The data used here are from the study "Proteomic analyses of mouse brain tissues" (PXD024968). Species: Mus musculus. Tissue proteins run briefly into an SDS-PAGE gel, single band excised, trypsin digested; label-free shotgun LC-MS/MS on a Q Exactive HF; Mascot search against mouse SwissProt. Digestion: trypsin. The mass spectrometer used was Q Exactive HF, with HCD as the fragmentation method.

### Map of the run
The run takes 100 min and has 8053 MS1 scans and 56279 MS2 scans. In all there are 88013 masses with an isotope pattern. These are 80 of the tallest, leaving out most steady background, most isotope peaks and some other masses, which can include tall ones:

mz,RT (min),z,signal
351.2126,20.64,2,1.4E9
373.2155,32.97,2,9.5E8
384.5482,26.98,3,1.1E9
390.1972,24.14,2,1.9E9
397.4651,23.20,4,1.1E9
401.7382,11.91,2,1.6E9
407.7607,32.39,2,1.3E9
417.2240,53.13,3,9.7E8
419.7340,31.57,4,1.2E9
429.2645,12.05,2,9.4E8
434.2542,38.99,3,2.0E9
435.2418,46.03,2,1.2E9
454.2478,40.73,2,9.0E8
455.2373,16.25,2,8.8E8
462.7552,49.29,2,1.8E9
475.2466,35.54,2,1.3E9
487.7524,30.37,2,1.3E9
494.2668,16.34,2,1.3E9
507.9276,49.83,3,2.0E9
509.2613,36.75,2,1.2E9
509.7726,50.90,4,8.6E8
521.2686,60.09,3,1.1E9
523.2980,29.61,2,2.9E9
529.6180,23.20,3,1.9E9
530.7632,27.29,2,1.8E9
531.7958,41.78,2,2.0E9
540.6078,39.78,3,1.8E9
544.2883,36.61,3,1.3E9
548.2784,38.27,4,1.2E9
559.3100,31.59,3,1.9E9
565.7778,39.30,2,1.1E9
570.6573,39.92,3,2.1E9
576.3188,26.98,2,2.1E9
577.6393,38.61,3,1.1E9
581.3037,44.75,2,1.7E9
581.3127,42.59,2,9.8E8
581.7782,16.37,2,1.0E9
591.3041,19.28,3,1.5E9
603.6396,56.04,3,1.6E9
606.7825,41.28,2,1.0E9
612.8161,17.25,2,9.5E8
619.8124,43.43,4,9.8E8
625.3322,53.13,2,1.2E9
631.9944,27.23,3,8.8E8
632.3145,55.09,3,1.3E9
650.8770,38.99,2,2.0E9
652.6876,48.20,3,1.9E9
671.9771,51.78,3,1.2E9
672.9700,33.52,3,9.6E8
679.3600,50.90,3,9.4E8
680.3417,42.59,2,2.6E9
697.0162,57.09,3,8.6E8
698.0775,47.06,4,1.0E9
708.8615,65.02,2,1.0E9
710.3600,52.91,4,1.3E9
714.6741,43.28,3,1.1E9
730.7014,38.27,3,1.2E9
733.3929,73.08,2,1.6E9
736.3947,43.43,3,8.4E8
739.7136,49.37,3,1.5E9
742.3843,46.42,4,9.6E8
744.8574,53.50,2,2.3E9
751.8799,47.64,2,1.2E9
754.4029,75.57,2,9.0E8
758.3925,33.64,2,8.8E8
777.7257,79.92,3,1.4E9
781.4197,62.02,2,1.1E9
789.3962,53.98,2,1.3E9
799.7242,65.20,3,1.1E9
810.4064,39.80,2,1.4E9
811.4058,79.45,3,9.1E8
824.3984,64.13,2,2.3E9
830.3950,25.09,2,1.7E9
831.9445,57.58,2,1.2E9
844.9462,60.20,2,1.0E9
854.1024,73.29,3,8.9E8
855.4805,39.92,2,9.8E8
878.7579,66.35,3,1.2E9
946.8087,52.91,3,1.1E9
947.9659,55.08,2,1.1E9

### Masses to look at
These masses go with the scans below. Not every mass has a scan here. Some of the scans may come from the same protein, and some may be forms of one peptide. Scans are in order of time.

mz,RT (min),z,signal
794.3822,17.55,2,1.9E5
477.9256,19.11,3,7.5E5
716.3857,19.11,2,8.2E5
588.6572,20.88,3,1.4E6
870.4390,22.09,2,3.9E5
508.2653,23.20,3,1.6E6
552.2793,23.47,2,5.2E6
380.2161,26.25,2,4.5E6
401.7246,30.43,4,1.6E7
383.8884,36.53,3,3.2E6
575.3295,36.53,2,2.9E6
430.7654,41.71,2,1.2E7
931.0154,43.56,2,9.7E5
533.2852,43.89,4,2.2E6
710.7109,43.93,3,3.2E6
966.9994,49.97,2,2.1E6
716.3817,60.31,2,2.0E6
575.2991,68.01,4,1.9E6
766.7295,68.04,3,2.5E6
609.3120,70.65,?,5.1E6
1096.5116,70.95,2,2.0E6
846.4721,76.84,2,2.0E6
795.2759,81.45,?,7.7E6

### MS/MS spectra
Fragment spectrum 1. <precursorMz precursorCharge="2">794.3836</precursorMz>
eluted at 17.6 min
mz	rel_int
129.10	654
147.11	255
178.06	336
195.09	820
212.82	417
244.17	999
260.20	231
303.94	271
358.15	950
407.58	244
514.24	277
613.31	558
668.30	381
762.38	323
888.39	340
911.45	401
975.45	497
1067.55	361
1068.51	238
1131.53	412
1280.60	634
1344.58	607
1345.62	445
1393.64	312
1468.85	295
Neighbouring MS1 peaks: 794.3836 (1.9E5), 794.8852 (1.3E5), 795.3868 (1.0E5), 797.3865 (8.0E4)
What it could be: {"GHYVGVPTM(ox)RDDPK": "99%"}
Protein: Nebulin (Neb, A0A571BF58)
Ion assignments:
ion	m/z
y1-H2O	129.10
y1	147.11
b2	195.09
y2	244.17
b3	358.15
b5	514.24
b6	613.31
precursor-CH4SO(2+)	762.38
y8	975.45
y10-CH4SO	1067.55
y10	1131.53
b12-CH4SO	1280.60
b12	1344.58

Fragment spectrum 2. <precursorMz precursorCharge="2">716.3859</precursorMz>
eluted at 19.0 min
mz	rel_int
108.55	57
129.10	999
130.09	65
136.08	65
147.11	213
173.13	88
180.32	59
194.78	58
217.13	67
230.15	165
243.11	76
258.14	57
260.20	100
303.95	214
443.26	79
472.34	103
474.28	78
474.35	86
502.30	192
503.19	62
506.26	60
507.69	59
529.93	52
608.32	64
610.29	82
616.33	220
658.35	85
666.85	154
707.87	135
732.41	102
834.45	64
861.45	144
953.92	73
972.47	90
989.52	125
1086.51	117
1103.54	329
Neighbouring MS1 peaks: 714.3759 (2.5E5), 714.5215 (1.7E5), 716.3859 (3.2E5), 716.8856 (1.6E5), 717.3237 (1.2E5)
What it could be: {"VTKNQEMVNQIK": "99%"}
Protein: Nebulin (Neb, A0A571BF58)
Ion assignments:
ion	m/z
y1-H2O	129.10
y1-NH3	130.09
y1	147.11
a2	173.13
int TK	230.15
int NQ	243.11
y2	260.20
b4	443.26
y4	502.30
int NQEM	503.19
y10(2+)	616.33
y11-NH3(2+)	658.35
y11(2+)	666.85
precursor-NH3(2+)	707.87
y6	732.41
y7	861.45
y8-NH3	972.47
y8	989.52
y9-NH3	1086.51
y9	1103.54

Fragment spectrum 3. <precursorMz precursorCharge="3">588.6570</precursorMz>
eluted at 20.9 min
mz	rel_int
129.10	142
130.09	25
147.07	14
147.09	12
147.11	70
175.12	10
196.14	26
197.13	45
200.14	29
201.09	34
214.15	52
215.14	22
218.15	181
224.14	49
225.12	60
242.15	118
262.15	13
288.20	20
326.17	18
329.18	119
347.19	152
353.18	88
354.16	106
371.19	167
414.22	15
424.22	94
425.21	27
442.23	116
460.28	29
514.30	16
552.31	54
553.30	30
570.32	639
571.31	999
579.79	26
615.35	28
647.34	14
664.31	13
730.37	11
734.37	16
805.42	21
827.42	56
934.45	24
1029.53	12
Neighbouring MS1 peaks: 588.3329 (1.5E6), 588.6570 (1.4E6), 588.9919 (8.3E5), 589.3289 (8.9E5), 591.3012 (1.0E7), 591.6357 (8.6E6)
What it could be: {"LKDKIHTTPDTPEIR": "90%"}
Protein: Nebulin (Neb, A0A571BF58)
Ion assignments:
ion	m/z
y1	175.12
y2	288.20
y7(2+)	414.22
b8-H2O(2+)	460.28
y4	514.30
y5	615.35
y6	730.37
y7	827.42
y9	1029.53

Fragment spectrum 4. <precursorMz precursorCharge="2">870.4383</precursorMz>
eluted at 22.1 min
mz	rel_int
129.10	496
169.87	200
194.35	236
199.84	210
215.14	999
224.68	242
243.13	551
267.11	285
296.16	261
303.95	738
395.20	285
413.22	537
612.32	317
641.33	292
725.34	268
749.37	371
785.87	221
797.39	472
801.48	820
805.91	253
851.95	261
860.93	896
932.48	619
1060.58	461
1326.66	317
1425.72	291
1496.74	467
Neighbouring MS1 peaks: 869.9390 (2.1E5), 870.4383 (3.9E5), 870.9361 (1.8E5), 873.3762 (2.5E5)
What it could be: {"EIASDYKYKLDHEK selected as M+1": "99%"}
Protein: Nebulin (Neb, A0A571BF58)
Ion assignments:
ion	m/z
y1-H2O	129.10
a2	215.14
b2	243.13
int HE	267.11
b3-H2O	296.16
y3-H2O	395.20
y3	413.22
y9(2+)	612.32
y5	641.33
precursor-H2O(2+)	860.93
y7	932.48
y8	1060.58
b11	1326.66
y11	1425.72
y12	1496.74

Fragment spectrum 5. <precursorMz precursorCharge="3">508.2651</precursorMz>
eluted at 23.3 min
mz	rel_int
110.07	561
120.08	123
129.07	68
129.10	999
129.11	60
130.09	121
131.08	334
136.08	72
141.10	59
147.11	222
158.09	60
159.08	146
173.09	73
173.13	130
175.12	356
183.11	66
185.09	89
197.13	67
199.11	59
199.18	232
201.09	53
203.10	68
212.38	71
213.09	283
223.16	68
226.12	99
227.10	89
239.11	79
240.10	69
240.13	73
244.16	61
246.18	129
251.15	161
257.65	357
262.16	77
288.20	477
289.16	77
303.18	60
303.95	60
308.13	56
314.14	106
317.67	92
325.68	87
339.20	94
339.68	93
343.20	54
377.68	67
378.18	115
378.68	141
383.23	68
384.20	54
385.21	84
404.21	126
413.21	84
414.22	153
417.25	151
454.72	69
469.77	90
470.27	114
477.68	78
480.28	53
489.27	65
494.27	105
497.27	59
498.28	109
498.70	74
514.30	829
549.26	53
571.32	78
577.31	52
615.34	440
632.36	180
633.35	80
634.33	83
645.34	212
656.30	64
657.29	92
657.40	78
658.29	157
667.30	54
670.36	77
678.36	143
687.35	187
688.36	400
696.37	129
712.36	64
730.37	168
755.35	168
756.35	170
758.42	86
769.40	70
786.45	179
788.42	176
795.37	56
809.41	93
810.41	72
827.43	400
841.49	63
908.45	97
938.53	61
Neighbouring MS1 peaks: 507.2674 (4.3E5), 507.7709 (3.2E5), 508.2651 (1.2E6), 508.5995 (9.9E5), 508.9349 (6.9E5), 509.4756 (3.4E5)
Relative to scan 3, the neutral mass is about 241.18 Da lighter. Shared peaks include scan 3's y1, y2, y4, y5, y6, y7 and y7(2+).
What it could be: {"DKIHTTPDTPEIR": "98%"}
Protein: Nebulin (Neb, A0A571BF58)
Ion assignments:
ion	m/z
immonium H	110.07
immonium R	129.11
y1-NH3	158.09
y1	175.12
b2-H2O	226.12
b2-NH3	227.10
y4(2+)	257.65
y2	288.20
b5-H2O(2+)	289.16
int TPD	314.14
b3-H2O	339.20
b6-H2O(2+)	339.68
y7(2+)	414.22
y3	417.25
b8(2+)	454.72
b4	494.27
y4-NH3	497.27
y4	514.30
b5-H2O	577.31
y5	615.34
b6-H2O	678.36
b6	696.37
y6-H2O	712.36
y6	730.37
y7-H2O	809.41
y7-NH3	810.41
y7	827.43
b8	908.45

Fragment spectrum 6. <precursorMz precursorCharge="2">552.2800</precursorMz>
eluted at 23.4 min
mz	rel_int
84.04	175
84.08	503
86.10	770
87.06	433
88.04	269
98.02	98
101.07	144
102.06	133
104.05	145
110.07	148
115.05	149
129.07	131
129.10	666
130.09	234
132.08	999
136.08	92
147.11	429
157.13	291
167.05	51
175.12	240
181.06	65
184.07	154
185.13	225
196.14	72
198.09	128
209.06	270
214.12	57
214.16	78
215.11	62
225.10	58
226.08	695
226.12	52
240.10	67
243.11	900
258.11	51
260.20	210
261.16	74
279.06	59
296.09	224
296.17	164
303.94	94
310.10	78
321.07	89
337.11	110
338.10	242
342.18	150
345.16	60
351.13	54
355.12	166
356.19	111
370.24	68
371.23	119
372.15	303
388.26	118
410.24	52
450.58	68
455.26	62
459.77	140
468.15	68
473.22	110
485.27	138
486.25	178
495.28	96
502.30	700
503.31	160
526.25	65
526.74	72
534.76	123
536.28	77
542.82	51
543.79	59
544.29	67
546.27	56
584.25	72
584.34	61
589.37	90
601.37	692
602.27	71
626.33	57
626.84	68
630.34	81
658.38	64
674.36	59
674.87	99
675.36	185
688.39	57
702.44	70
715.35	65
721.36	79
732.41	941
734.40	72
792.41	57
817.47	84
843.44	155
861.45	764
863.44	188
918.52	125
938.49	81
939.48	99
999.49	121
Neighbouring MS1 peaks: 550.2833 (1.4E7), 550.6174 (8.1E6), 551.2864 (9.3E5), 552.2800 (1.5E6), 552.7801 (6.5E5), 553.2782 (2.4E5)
Relative to scan 2, this peptide measures about 328.21 Da lighter. Shared peaks include scan 2's y1, y2, y4, y6 and y7.
What it could be: {"NQEMVNQIK": "99%"}
Protein: Nebulin (Neb, A0A571BF58)
Ion assignments:
ion	m/z
immonium E-H2O	84.04
immonium K-NH3	84.08
immonium L/I	86.10
a1	87.06
immonium Q	101.07
immonium E	102.06
immonium M	104.05
y1-H2O	129.10
y1-NH3	130.09
y1	147.11
int VN	214.12
a2	215.11
b2-H2O	225.10
b2-NH3	226.08
int QE-H2O	240.10
b2	243.11
int QE	258.11
y2	260.20
int VNQ	342.18
int MVN	345.16
b3-NH3	355.12
int NQI	356.19
y3-H2O	370.24
y3-NH3	371.23
b3	372.15
y3	388.26
int VNQI	455.26
int MVNQ	473.22
y4-NH3	485.27
y8-H2O(2+)	486.25
y4	502.30
b5-H2O	584.25
y5-NH3	584.34
y5	601.37
b5	602.27
y6	732.41
y7-H2O	843.44
y7	861.45

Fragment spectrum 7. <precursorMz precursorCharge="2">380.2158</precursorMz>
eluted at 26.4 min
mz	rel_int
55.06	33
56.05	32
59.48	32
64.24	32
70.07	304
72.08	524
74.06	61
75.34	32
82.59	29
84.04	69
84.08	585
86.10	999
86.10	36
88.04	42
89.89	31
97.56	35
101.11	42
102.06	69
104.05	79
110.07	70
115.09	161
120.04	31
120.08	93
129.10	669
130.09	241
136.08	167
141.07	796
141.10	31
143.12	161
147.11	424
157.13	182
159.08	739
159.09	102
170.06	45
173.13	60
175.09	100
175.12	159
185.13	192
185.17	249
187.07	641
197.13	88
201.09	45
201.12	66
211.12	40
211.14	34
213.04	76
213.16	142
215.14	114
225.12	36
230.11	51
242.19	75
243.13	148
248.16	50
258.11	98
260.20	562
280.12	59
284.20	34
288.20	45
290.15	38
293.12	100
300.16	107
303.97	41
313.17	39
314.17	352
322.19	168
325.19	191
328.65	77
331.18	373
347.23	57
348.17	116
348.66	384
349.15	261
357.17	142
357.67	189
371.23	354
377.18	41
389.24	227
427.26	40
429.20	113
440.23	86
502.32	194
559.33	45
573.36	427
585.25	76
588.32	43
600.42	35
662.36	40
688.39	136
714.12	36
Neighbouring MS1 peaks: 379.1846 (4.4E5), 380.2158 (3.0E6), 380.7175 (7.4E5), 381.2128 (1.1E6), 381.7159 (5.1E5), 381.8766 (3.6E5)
What it could be: {"ADAIEIK": "99%"}
Protein: Nebulin (Neb, A0A571BF58)
Ion assignments:
ion	m/z
immonium E-H2O	84.04
immonium K-NH3	84.08
immonium L/I	86.10
immonium D	88.04
immonium K	101.11
immonium E	102.06
y1-H2O	129.10
y1-NH3	130.09
y1	147.11
a2	159.08
b2	187.07
a3	230.11
y2-H2O	242.19
b3	258.11
y2	260.20
int DAI	300.16
int AIE	314.17
y3-H2O	371.23
y3	389.24
int AIEI	427.26
int DAIE	429.20
y4	502.32
y5	573.36
y6	688.39

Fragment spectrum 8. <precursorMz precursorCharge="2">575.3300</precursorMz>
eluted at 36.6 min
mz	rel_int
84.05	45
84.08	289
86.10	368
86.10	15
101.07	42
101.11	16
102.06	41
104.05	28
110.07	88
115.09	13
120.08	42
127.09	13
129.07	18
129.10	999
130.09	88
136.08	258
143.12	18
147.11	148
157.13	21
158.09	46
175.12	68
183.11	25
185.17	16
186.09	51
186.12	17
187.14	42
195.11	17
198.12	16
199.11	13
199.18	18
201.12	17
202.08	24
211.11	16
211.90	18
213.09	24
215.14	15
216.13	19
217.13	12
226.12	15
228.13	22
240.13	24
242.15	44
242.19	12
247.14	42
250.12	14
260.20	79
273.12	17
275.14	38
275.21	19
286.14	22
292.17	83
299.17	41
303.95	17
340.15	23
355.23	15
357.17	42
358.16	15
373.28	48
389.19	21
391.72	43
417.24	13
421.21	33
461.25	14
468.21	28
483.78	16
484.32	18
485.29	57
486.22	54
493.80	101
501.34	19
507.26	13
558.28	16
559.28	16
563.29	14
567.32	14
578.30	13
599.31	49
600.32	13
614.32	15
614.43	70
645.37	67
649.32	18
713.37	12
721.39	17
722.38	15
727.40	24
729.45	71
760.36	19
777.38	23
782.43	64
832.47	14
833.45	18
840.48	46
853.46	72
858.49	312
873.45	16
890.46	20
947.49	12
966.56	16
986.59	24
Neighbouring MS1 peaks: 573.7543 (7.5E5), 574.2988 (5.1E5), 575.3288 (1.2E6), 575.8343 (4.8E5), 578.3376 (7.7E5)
What it could be: {"YKEDLQILK": "99%"}
Protein: Nebulin (Neb, A0A571BF58)
Ion assignments:
ion	m/z
immonium E-H2O	84.05
immonium K-NH3	84.08
immonium L/I	86.10
immonium Q	101.07
immonium K	101.11
immonium E	102.06
y1-H2O	129.10
y1-NH3	130.09
immonium Y	136.08
y1	147.11
y2-H2O	242.19
y2	260.20
b2-NH3	275.14
b2	292.17
int EDL-H2O	340.15
int LQI	355.23
int DLQ	357.17
int EDL	358.16
y3	373.28
b6(2+)	389.19
b3	421.21
y4-NH3	484.32
y8-NH3(2+)	485.29
int EDLQ	486.22
y8(2+)	493.80
y4	501.34
y5	614.43
b5	649.32
y6	729.45
b6-NH3	760.36
b6	777.38
y7-H2O	840.48
y7	858.49
b7-NH3	873.45
b7	890.46
y8	986.59
Likely co-fragmented peptide: NALAHALQSAR (2+), giving y1 175.12, b2 186.09, b3 299.17, y6 645.37, y7 782.43, y8 853.46

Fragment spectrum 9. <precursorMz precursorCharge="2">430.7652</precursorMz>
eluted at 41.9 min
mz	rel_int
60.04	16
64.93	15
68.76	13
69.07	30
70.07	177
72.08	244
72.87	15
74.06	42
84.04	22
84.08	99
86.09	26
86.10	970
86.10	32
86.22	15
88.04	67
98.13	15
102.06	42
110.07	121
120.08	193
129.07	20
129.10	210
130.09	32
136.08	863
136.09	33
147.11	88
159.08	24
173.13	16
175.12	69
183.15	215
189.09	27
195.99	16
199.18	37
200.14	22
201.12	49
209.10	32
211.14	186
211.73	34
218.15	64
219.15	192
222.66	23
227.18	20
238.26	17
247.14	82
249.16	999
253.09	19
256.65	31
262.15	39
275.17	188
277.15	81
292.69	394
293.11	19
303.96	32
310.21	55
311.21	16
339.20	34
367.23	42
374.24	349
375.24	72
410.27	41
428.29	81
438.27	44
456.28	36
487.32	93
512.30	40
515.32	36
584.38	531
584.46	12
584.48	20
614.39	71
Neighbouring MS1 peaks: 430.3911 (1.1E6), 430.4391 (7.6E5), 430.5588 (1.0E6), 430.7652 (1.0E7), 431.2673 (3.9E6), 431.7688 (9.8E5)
What it could be: {"YIPIVGAK": "99%"}
Protein: Nebulin (Neb, A0A571BF58)
Ion assignments:
ion	m/z
immonium P	70.07
immonium V	72.08
immonium K-NH3	84.08
immonium L/I	86.10
int GA	129.07
y1-H2O	129.10
y1-NH3	130.09
immonium Y	136.08
y1	147.11
int IP-CO	183.15
y2-H2O	200.14
y2-NH3	201.12
int IP	211.14
y2	218.15
a2	249.16
y3	275.17
b2	277.15
y6(2+)	292.69
int PIV	310.21
int PIVG	367.23
y4	374.24
int PIVGA	438.27
y5	487.32
y6	584.38

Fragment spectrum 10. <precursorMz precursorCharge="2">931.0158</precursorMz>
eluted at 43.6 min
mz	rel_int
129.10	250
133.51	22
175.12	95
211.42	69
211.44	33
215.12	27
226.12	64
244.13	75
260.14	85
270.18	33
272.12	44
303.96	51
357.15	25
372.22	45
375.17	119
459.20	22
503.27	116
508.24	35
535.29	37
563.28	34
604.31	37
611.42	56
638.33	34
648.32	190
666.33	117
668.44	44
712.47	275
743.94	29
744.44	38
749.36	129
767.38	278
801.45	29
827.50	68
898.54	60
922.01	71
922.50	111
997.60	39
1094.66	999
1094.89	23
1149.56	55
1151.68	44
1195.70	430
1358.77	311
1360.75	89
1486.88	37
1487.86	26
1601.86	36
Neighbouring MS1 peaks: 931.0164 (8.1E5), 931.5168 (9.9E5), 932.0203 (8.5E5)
What it could be: {"MKDKYTPVADTPILIR": "99%"}
Protein: Nebulin (Neb, A0A571BF58)
Ion assignments:
ion	m/z
y1	175.12
int KD	244.13
b2	260.14
b3-H2O	357.15
int KDK	372.22
b3	375.17
b4	503.27
int DKYT	508.24
int KDKY	535.29
y5	611.42
a5	638.33
b5-H2O	648.32
b5	666.33
y6	712.47
y13(2+)	743.94
y13(2+) isotope	744.44
b6-H2O	749.36
b6	767.38
y14(2+)	801.45
y7	827.50
y8	898.54
precursor-H2O(2+)	922.01
precursor-NH3(2+)	922.50
y9	997.60
y10	1094.66
b10	1149.56
y11	1195.70
y12	1358.77
y13	1486.88

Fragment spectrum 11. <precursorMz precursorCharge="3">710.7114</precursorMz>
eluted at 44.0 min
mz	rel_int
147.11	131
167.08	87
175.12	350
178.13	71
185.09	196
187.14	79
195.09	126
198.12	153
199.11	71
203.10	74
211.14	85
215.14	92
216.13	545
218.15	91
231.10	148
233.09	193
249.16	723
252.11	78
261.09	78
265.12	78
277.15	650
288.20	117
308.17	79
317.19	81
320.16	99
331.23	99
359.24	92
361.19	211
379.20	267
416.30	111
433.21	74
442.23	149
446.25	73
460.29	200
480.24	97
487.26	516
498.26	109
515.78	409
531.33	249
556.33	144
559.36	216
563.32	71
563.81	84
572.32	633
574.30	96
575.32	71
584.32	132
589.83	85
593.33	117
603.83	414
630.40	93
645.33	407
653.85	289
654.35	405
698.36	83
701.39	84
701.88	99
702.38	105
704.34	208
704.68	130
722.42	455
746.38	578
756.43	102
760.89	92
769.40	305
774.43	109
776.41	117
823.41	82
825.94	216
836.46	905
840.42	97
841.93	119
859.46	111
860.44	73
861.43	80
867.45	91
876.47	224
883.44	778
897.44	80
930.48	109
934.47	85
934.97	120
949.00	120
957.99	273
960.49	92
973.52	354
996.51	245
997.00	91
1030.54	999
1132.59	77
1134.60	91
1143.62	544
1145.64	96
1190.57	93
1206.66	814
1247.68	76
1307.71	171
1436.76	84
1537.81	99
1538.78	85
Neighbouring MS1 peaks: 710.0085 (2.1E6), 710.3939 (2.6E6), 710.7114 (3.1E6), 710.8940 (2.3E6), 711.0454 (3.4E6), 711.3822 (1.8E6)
What it could be: {"SKYTLTETPLLHTAQEAAR": "99%"}
Protein: Nebulin (Neb, A0A571BF58)
Ion assignments:
ion	m/z
y1	175.12
b2-H2O	198.12
b2-NH3	199.11
b2	216.13
y3	317.19
b3-H2O	361.19
b3	379.20
y8-H2O(2+)	433.21
y8(2+)	442.23
b4	480.24
y5	574.30
b5-H2O	575.32
b5	593.33
y11(2+)	603.83
y6	645.33
y12(2+)	654.35
y7	746.38
y14-NH3(2+)	760.89
y14(2+)	769.40
b7	823.41
y15(2+)	825.94
y16-H2O(2+)	867.45
y16(2+)	876.47
y8	883.44
b17-NH3(2+)	934.47
b17-NH3(2+) isotope	934.97
y17-H2O(2+)	949.00
y17(2+)	957.99
y9	996.51
b10	1134.60
y11	1206.66
b11	1247.68
y12	1307.71
y13	1436.76
y14	1537.81

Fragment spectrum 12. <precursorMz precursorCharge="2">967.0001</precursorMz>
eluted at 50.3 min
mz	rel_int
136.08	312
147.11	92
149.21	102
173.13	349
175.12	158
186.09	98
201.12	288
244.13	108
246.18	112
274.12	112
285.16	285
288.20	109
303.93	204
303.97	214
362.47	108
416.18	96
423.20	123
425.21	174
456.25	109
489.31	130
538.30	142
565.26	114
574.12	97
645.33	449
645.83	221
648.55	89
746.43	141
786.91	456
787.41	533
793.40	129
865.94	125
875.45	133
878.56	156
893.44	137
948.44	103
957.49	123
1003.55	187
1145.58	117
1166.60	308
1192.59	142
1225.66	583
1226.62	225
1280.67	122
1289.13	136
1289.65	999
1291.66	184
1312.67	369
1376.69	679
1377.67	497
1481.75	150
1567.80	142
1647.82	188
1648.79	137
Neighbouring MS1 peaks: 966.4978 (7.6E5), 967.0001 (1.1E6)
What it could be: {"SLYSSNIYKEAWDKVK selected as M+2": "98%"}
Protein: Nebulin (Neb, A0A571BF58)
Ion assignments:
ion	m/z
immonium Y	136.08
y1	147.11
a2	173.13
b2	201.12
y2	246.18
y4	489.31
y6	746.43
y14(2+)	865.94
y7	875.45
precursor-NH3(2+)	957.49
y8	1003.55
y9	1166.60
y11-NH3	1376.69
y13	1567.80

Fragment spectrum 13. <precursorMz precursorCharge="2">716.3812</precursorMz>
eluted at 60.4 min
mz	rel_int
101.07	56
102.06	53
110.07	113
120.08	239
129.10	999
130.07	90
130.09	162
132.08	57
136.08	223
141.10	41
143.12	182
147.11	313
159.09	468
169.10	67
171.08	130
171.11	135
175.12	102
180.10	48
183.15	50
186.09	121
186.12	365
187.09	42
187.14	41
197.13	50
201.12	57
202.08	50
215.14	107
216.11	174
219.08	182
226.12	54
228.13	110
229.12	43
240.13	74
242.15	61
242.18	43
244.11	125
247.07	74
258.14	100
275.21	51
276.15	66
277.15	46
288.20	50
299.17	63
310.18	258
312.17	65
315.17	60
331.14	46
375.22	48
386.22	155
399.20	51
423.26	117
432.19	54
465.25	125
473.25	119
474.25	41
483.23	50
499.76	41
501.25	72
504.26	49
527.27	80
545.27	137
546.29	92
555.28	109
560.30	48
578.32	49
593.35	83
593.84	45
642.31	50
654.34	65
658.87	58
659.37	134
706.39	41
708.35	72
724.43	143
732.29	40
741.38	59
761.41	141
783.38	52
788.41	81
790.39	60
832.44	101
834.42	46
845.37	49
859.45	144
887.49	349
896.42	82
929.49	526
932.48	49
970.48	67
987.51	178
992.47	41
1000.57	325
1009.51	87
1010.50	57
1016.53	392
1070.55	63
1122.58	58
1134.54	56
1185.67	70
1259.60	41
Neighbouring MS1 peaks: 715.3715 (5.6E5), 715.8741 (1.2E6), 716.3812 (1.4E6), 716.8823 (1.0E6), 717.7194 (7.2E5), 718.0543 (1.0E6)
What it could be: {"DMGKLYSTILYK": "99%"}
Protein: Nebulin (Neb, A0A571BF58)
Ion assignments:
ion	m/z
y1-H2O	129.10
y1-NH3	130.09
immonium Y	136.08
y1	147.11
a2	219.08
b2	247.07
y2	310.18
y3	423.26
b4	432.19
b5-H2O	527.27
b5	545.27
y10(2+)	593.35
y11(2+)	658.87
b6	708.35
y6	724.43
y7	887.49
b8	896.42
b9-NH3	992.47
y8	1000.57
b9	1009.51
b10	1122.58
y10	1185.67

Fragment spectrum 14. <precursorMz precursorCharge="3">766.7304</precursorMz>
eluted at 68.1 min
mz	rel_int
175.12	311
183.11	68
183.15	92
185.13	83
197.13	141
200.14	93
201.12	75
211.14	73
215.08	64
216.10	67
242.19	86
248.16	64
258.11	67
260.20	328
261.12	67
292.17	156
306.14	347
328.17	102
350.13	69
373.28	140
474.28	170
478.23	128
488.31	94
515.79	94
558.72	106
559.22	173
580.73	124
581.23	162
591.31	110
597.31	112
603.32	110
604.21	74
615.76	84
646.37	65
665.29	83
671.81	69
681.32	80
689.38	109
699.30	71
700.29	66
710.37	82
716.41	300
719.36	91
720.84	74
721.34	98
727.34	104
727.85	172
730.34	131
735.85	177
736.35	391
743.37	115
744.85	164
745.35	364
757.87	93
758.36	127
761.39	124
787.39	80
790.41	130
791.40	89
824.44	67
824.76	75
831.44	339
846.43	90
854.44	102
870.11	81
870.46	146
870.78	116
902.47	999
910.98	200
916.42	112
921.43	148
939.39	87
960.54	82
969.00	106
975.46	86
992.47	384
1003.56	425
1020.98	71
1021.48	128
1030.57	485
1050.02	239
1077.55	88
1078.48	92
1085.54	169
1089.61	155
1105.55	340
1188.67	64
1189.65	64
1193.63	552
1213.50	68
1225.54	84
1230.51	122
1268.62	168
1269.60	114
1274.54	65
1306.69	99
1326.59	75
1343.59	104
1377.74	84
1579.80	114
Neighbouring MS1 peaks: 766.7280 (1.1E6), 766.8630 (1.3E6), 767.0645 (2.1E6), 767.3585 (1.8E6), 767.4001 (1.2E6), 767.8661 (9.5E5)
What it could be: {"KAYDLQSDAIYKADLEWLR": "99%"}
Protein: Nebulin (Neb, A0A571BF58)
Ion assignments:
ion	m/z
y1	175.12
b2-NH3	183.11
int AI	185.13
b2	200.14
int QS	216.10
int YK	292.17
int AYD	350.13
y3	474.28
b4	478.23
y8(2+)	515.79
b5	591.31
y9(2+)	597.31
y4	603.32
y11(2+)	689.38
y5	716.41
b6	719.36
y13(2+)	790.41
y6	831.44
y14(2+)	854.44
y7	902.47
y15(2+)	910.98
b8	921.43
b9	992.47
y8	1030.57
y17(2+)	1050.02
a10	1077.55
y18(2+)	1085.54
b10	1105.55
y9	1193.63
b11	1268.62
y10	1306.69
y11	1377.74
y13	1579.80

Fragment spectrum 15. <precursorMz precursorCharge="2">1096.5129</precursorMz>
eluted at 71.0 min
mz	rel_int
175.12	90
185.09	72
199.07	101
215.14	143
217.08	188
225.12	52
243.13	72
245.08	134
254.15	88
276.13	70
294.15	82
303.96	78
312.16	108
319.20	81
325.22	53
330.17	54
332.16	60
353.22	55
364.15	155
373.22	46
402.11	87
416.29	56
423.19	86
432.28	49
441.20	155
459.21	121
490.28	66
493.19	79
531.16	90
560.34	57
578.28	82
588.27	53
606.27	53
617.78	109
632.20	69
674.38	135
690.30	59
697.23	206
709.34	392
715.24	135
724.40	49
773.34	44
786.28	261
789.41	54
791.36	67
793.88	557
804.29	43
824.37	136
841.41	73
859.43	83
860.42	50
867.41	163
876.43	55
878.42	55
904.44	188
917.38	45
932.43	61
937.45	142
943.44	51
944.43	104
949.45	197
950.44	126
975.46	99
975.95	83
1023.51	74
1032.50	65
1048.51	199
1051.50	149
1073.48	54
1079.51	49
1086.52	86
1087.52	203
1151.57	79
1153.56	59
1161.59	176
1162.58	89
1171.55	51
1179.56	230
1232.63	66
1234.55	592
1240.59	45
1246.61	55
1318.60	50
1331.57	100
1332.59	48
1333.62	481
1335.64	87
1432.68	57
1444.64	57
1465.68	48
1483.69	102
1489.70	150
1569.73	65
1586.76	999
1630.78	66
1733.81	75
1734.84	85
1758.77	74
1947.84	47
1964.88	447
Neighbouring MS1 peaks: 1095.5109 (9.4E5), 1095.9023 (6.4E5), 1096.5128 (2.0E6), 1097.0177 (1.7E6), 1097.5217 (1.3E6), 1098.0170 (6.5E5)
What it could be: {"EISEFPGVVHC(cam)LDFQQMR": "99%"}
Protein: Nebulin (Neb, A0A571BF58)
Ion assignments:
ion	m/z
y1	175.12
int SE-H2O	199.07
a2	215.14
int SE	217.08
b2-H2O	225.12
b2	243.13
int PGV	254.15
int FQ	276.13
b3-H2O	312.16
b3	330.17
int PGVV	353.22
int SEF	364.15
b4-H2O	441.20
b4	459.21
int PGVVH	490.28
a5	578.28
b5-H2O	588.27
b5	606.27
y9(2+)	617.78
y5	709.34
y13(2+)	793.88
y6	824.37
b8-H2O	841.41
b8	859.43
y14(2+)	867.41
y7	937.45
y16(2+)	975.46
precursor-H2O(2+)	1087.52
y9	1234.55
y10	1333.62
y11	1432.68
b13-H2O	1465.68
b13	1483.69
y12	1489.70
y13-NH3	1569.73
y13	1586.76
y14	1733.81

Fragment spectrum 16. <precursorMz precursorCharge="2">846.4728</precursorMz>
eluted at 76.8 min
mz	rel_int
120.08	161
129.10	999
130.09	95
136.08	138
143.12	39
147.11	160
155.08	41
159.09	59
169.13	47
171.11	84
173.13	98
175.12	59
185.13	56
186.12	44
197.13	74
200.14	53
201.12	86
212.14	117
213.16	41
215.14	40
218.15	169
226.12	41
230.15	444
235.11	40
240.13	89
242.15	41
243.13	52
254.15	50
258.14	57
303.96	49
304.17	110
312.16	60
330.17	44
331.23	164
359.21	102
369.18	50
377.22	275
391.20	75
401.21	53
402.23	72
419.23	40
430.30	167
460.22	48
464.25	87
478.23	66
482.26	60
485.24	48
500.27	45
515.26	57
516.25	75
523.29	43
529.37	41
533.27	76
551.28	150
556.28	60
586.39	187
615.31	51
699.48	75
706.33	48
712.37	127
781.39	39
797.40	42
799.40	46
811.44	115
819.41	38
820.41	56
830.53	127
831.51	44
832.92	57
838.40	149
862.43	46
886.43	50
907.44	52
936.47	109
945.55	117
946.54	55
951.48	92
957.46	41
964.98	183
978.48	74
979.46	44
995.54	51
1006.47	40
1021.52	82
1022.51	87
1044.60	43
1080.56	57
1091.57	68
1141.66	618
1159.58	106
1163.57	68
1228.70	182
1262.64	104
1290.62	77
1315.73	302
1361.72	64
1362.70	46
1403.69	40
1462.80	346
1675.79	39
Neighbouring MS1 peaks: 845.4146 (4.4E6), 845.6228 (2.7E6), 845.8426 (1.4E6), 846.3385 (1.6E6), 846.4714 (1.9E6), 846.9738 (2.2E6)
What it could be: {"TKFSSPVDMLGVVLAK": "99%"}
Protein: Nebulin (Neb, A0A571BF58)
Ion assignments:
ion	m/z
immonium F	120.08
y1-H2O	129.10
y1-NH3	130.09
int LG-CO	143.12
y1	147.11
int PV-CO	169.13
int LG	171.11
int LA	185.13
int PV	197.13
y2-H2O	200.14
y2-NH3	201.12
b2-H2O	212.14
int VL	213.16
y2	218.15
b2	230.15
int FS	235.11
int PVD	312.16
y3	331.23
b3-H2O	359.21
b3	377.22
y4	430.30
b4	464.25
a5	523.29
y5	529.37
b5-H2O	533.27
b5	551.28
int PVDML	556.28
y6	586.39
y7	699.48
y8	830.53
b8	862.43
y9	945.55
y10	1044.60
y11	1141.66
b11	1163.57
y12	1228.70
b12	1262.64
y13	1315.73
b13	1361.72
y14	1462.80

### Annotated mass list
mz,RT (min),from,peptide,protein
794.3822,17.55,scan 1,GHYVGVPTM(ox)RDDPK,Neb
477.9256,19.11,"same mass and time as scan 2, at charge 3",VTKNQEMVNQIK,Neb
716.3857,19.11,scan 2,VTKNQEMVNQIK,Neb
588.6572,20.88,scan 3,LKDKIHTTPDTPEIR,Neb
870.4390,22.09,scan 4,EIASDYKYKLDHEK selected as M+1,Neb
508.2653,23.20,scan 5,DKIHTTPDTPEIR,Neb
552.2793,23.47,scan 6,NQEMVNQIK,Neb
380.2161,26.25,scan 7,ADAIEIK,Neb
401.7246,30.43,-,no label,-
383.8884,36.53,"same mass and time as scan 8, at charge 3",YKEDLQILK,Neb
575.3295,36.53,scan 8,YKEDLQILK,Neb
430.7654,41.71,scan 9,YIPIVGAK,Neb
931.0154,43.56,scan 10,MKDKYTPVADTPILIR,Neb
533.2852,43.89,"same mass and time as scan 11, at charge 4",SKYTLTETPLLHTAQEAAR,Neb
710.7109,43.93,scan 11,SKYTLTETPLLHTAQEAAR,Neb
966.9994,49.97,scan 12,SLYSSNIYKEAWDKVK selected as M+2,Neb
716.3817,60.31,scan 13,DMGKLYSTILYK,Neb
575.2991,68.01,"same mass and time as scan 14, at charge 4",KAYDLQSDAIYKADLEWLR,Neb
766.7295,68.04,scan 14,KAYDLQSDAIYKADLEWLR,Neb
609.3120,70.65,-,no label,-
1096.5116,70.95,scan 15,EISEFPGVVHC(cam)LDFQQMR,Neb
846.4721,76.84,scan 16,TKFSSPVDMLGVVLAK,Neb
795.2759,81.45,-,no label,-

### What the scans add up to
- Scans 1, 2, 3, 4, 5, 6, 7, 8, 9, 10, 11, 12, 13, 14, 15 and 16: 16 peptides of Nebulin (Neb, A0A571BF58). These scans cover residues 4051-4066, 4227-4233, 4584-4602, 4725-4738, 4913-4931, 4983-4996, 5101-5112, 5173-5184, 5201-5208, 5235-5252, 5421-5436, 5752-5766, 5815-5823 and 5962-5977 of its 7523 residues.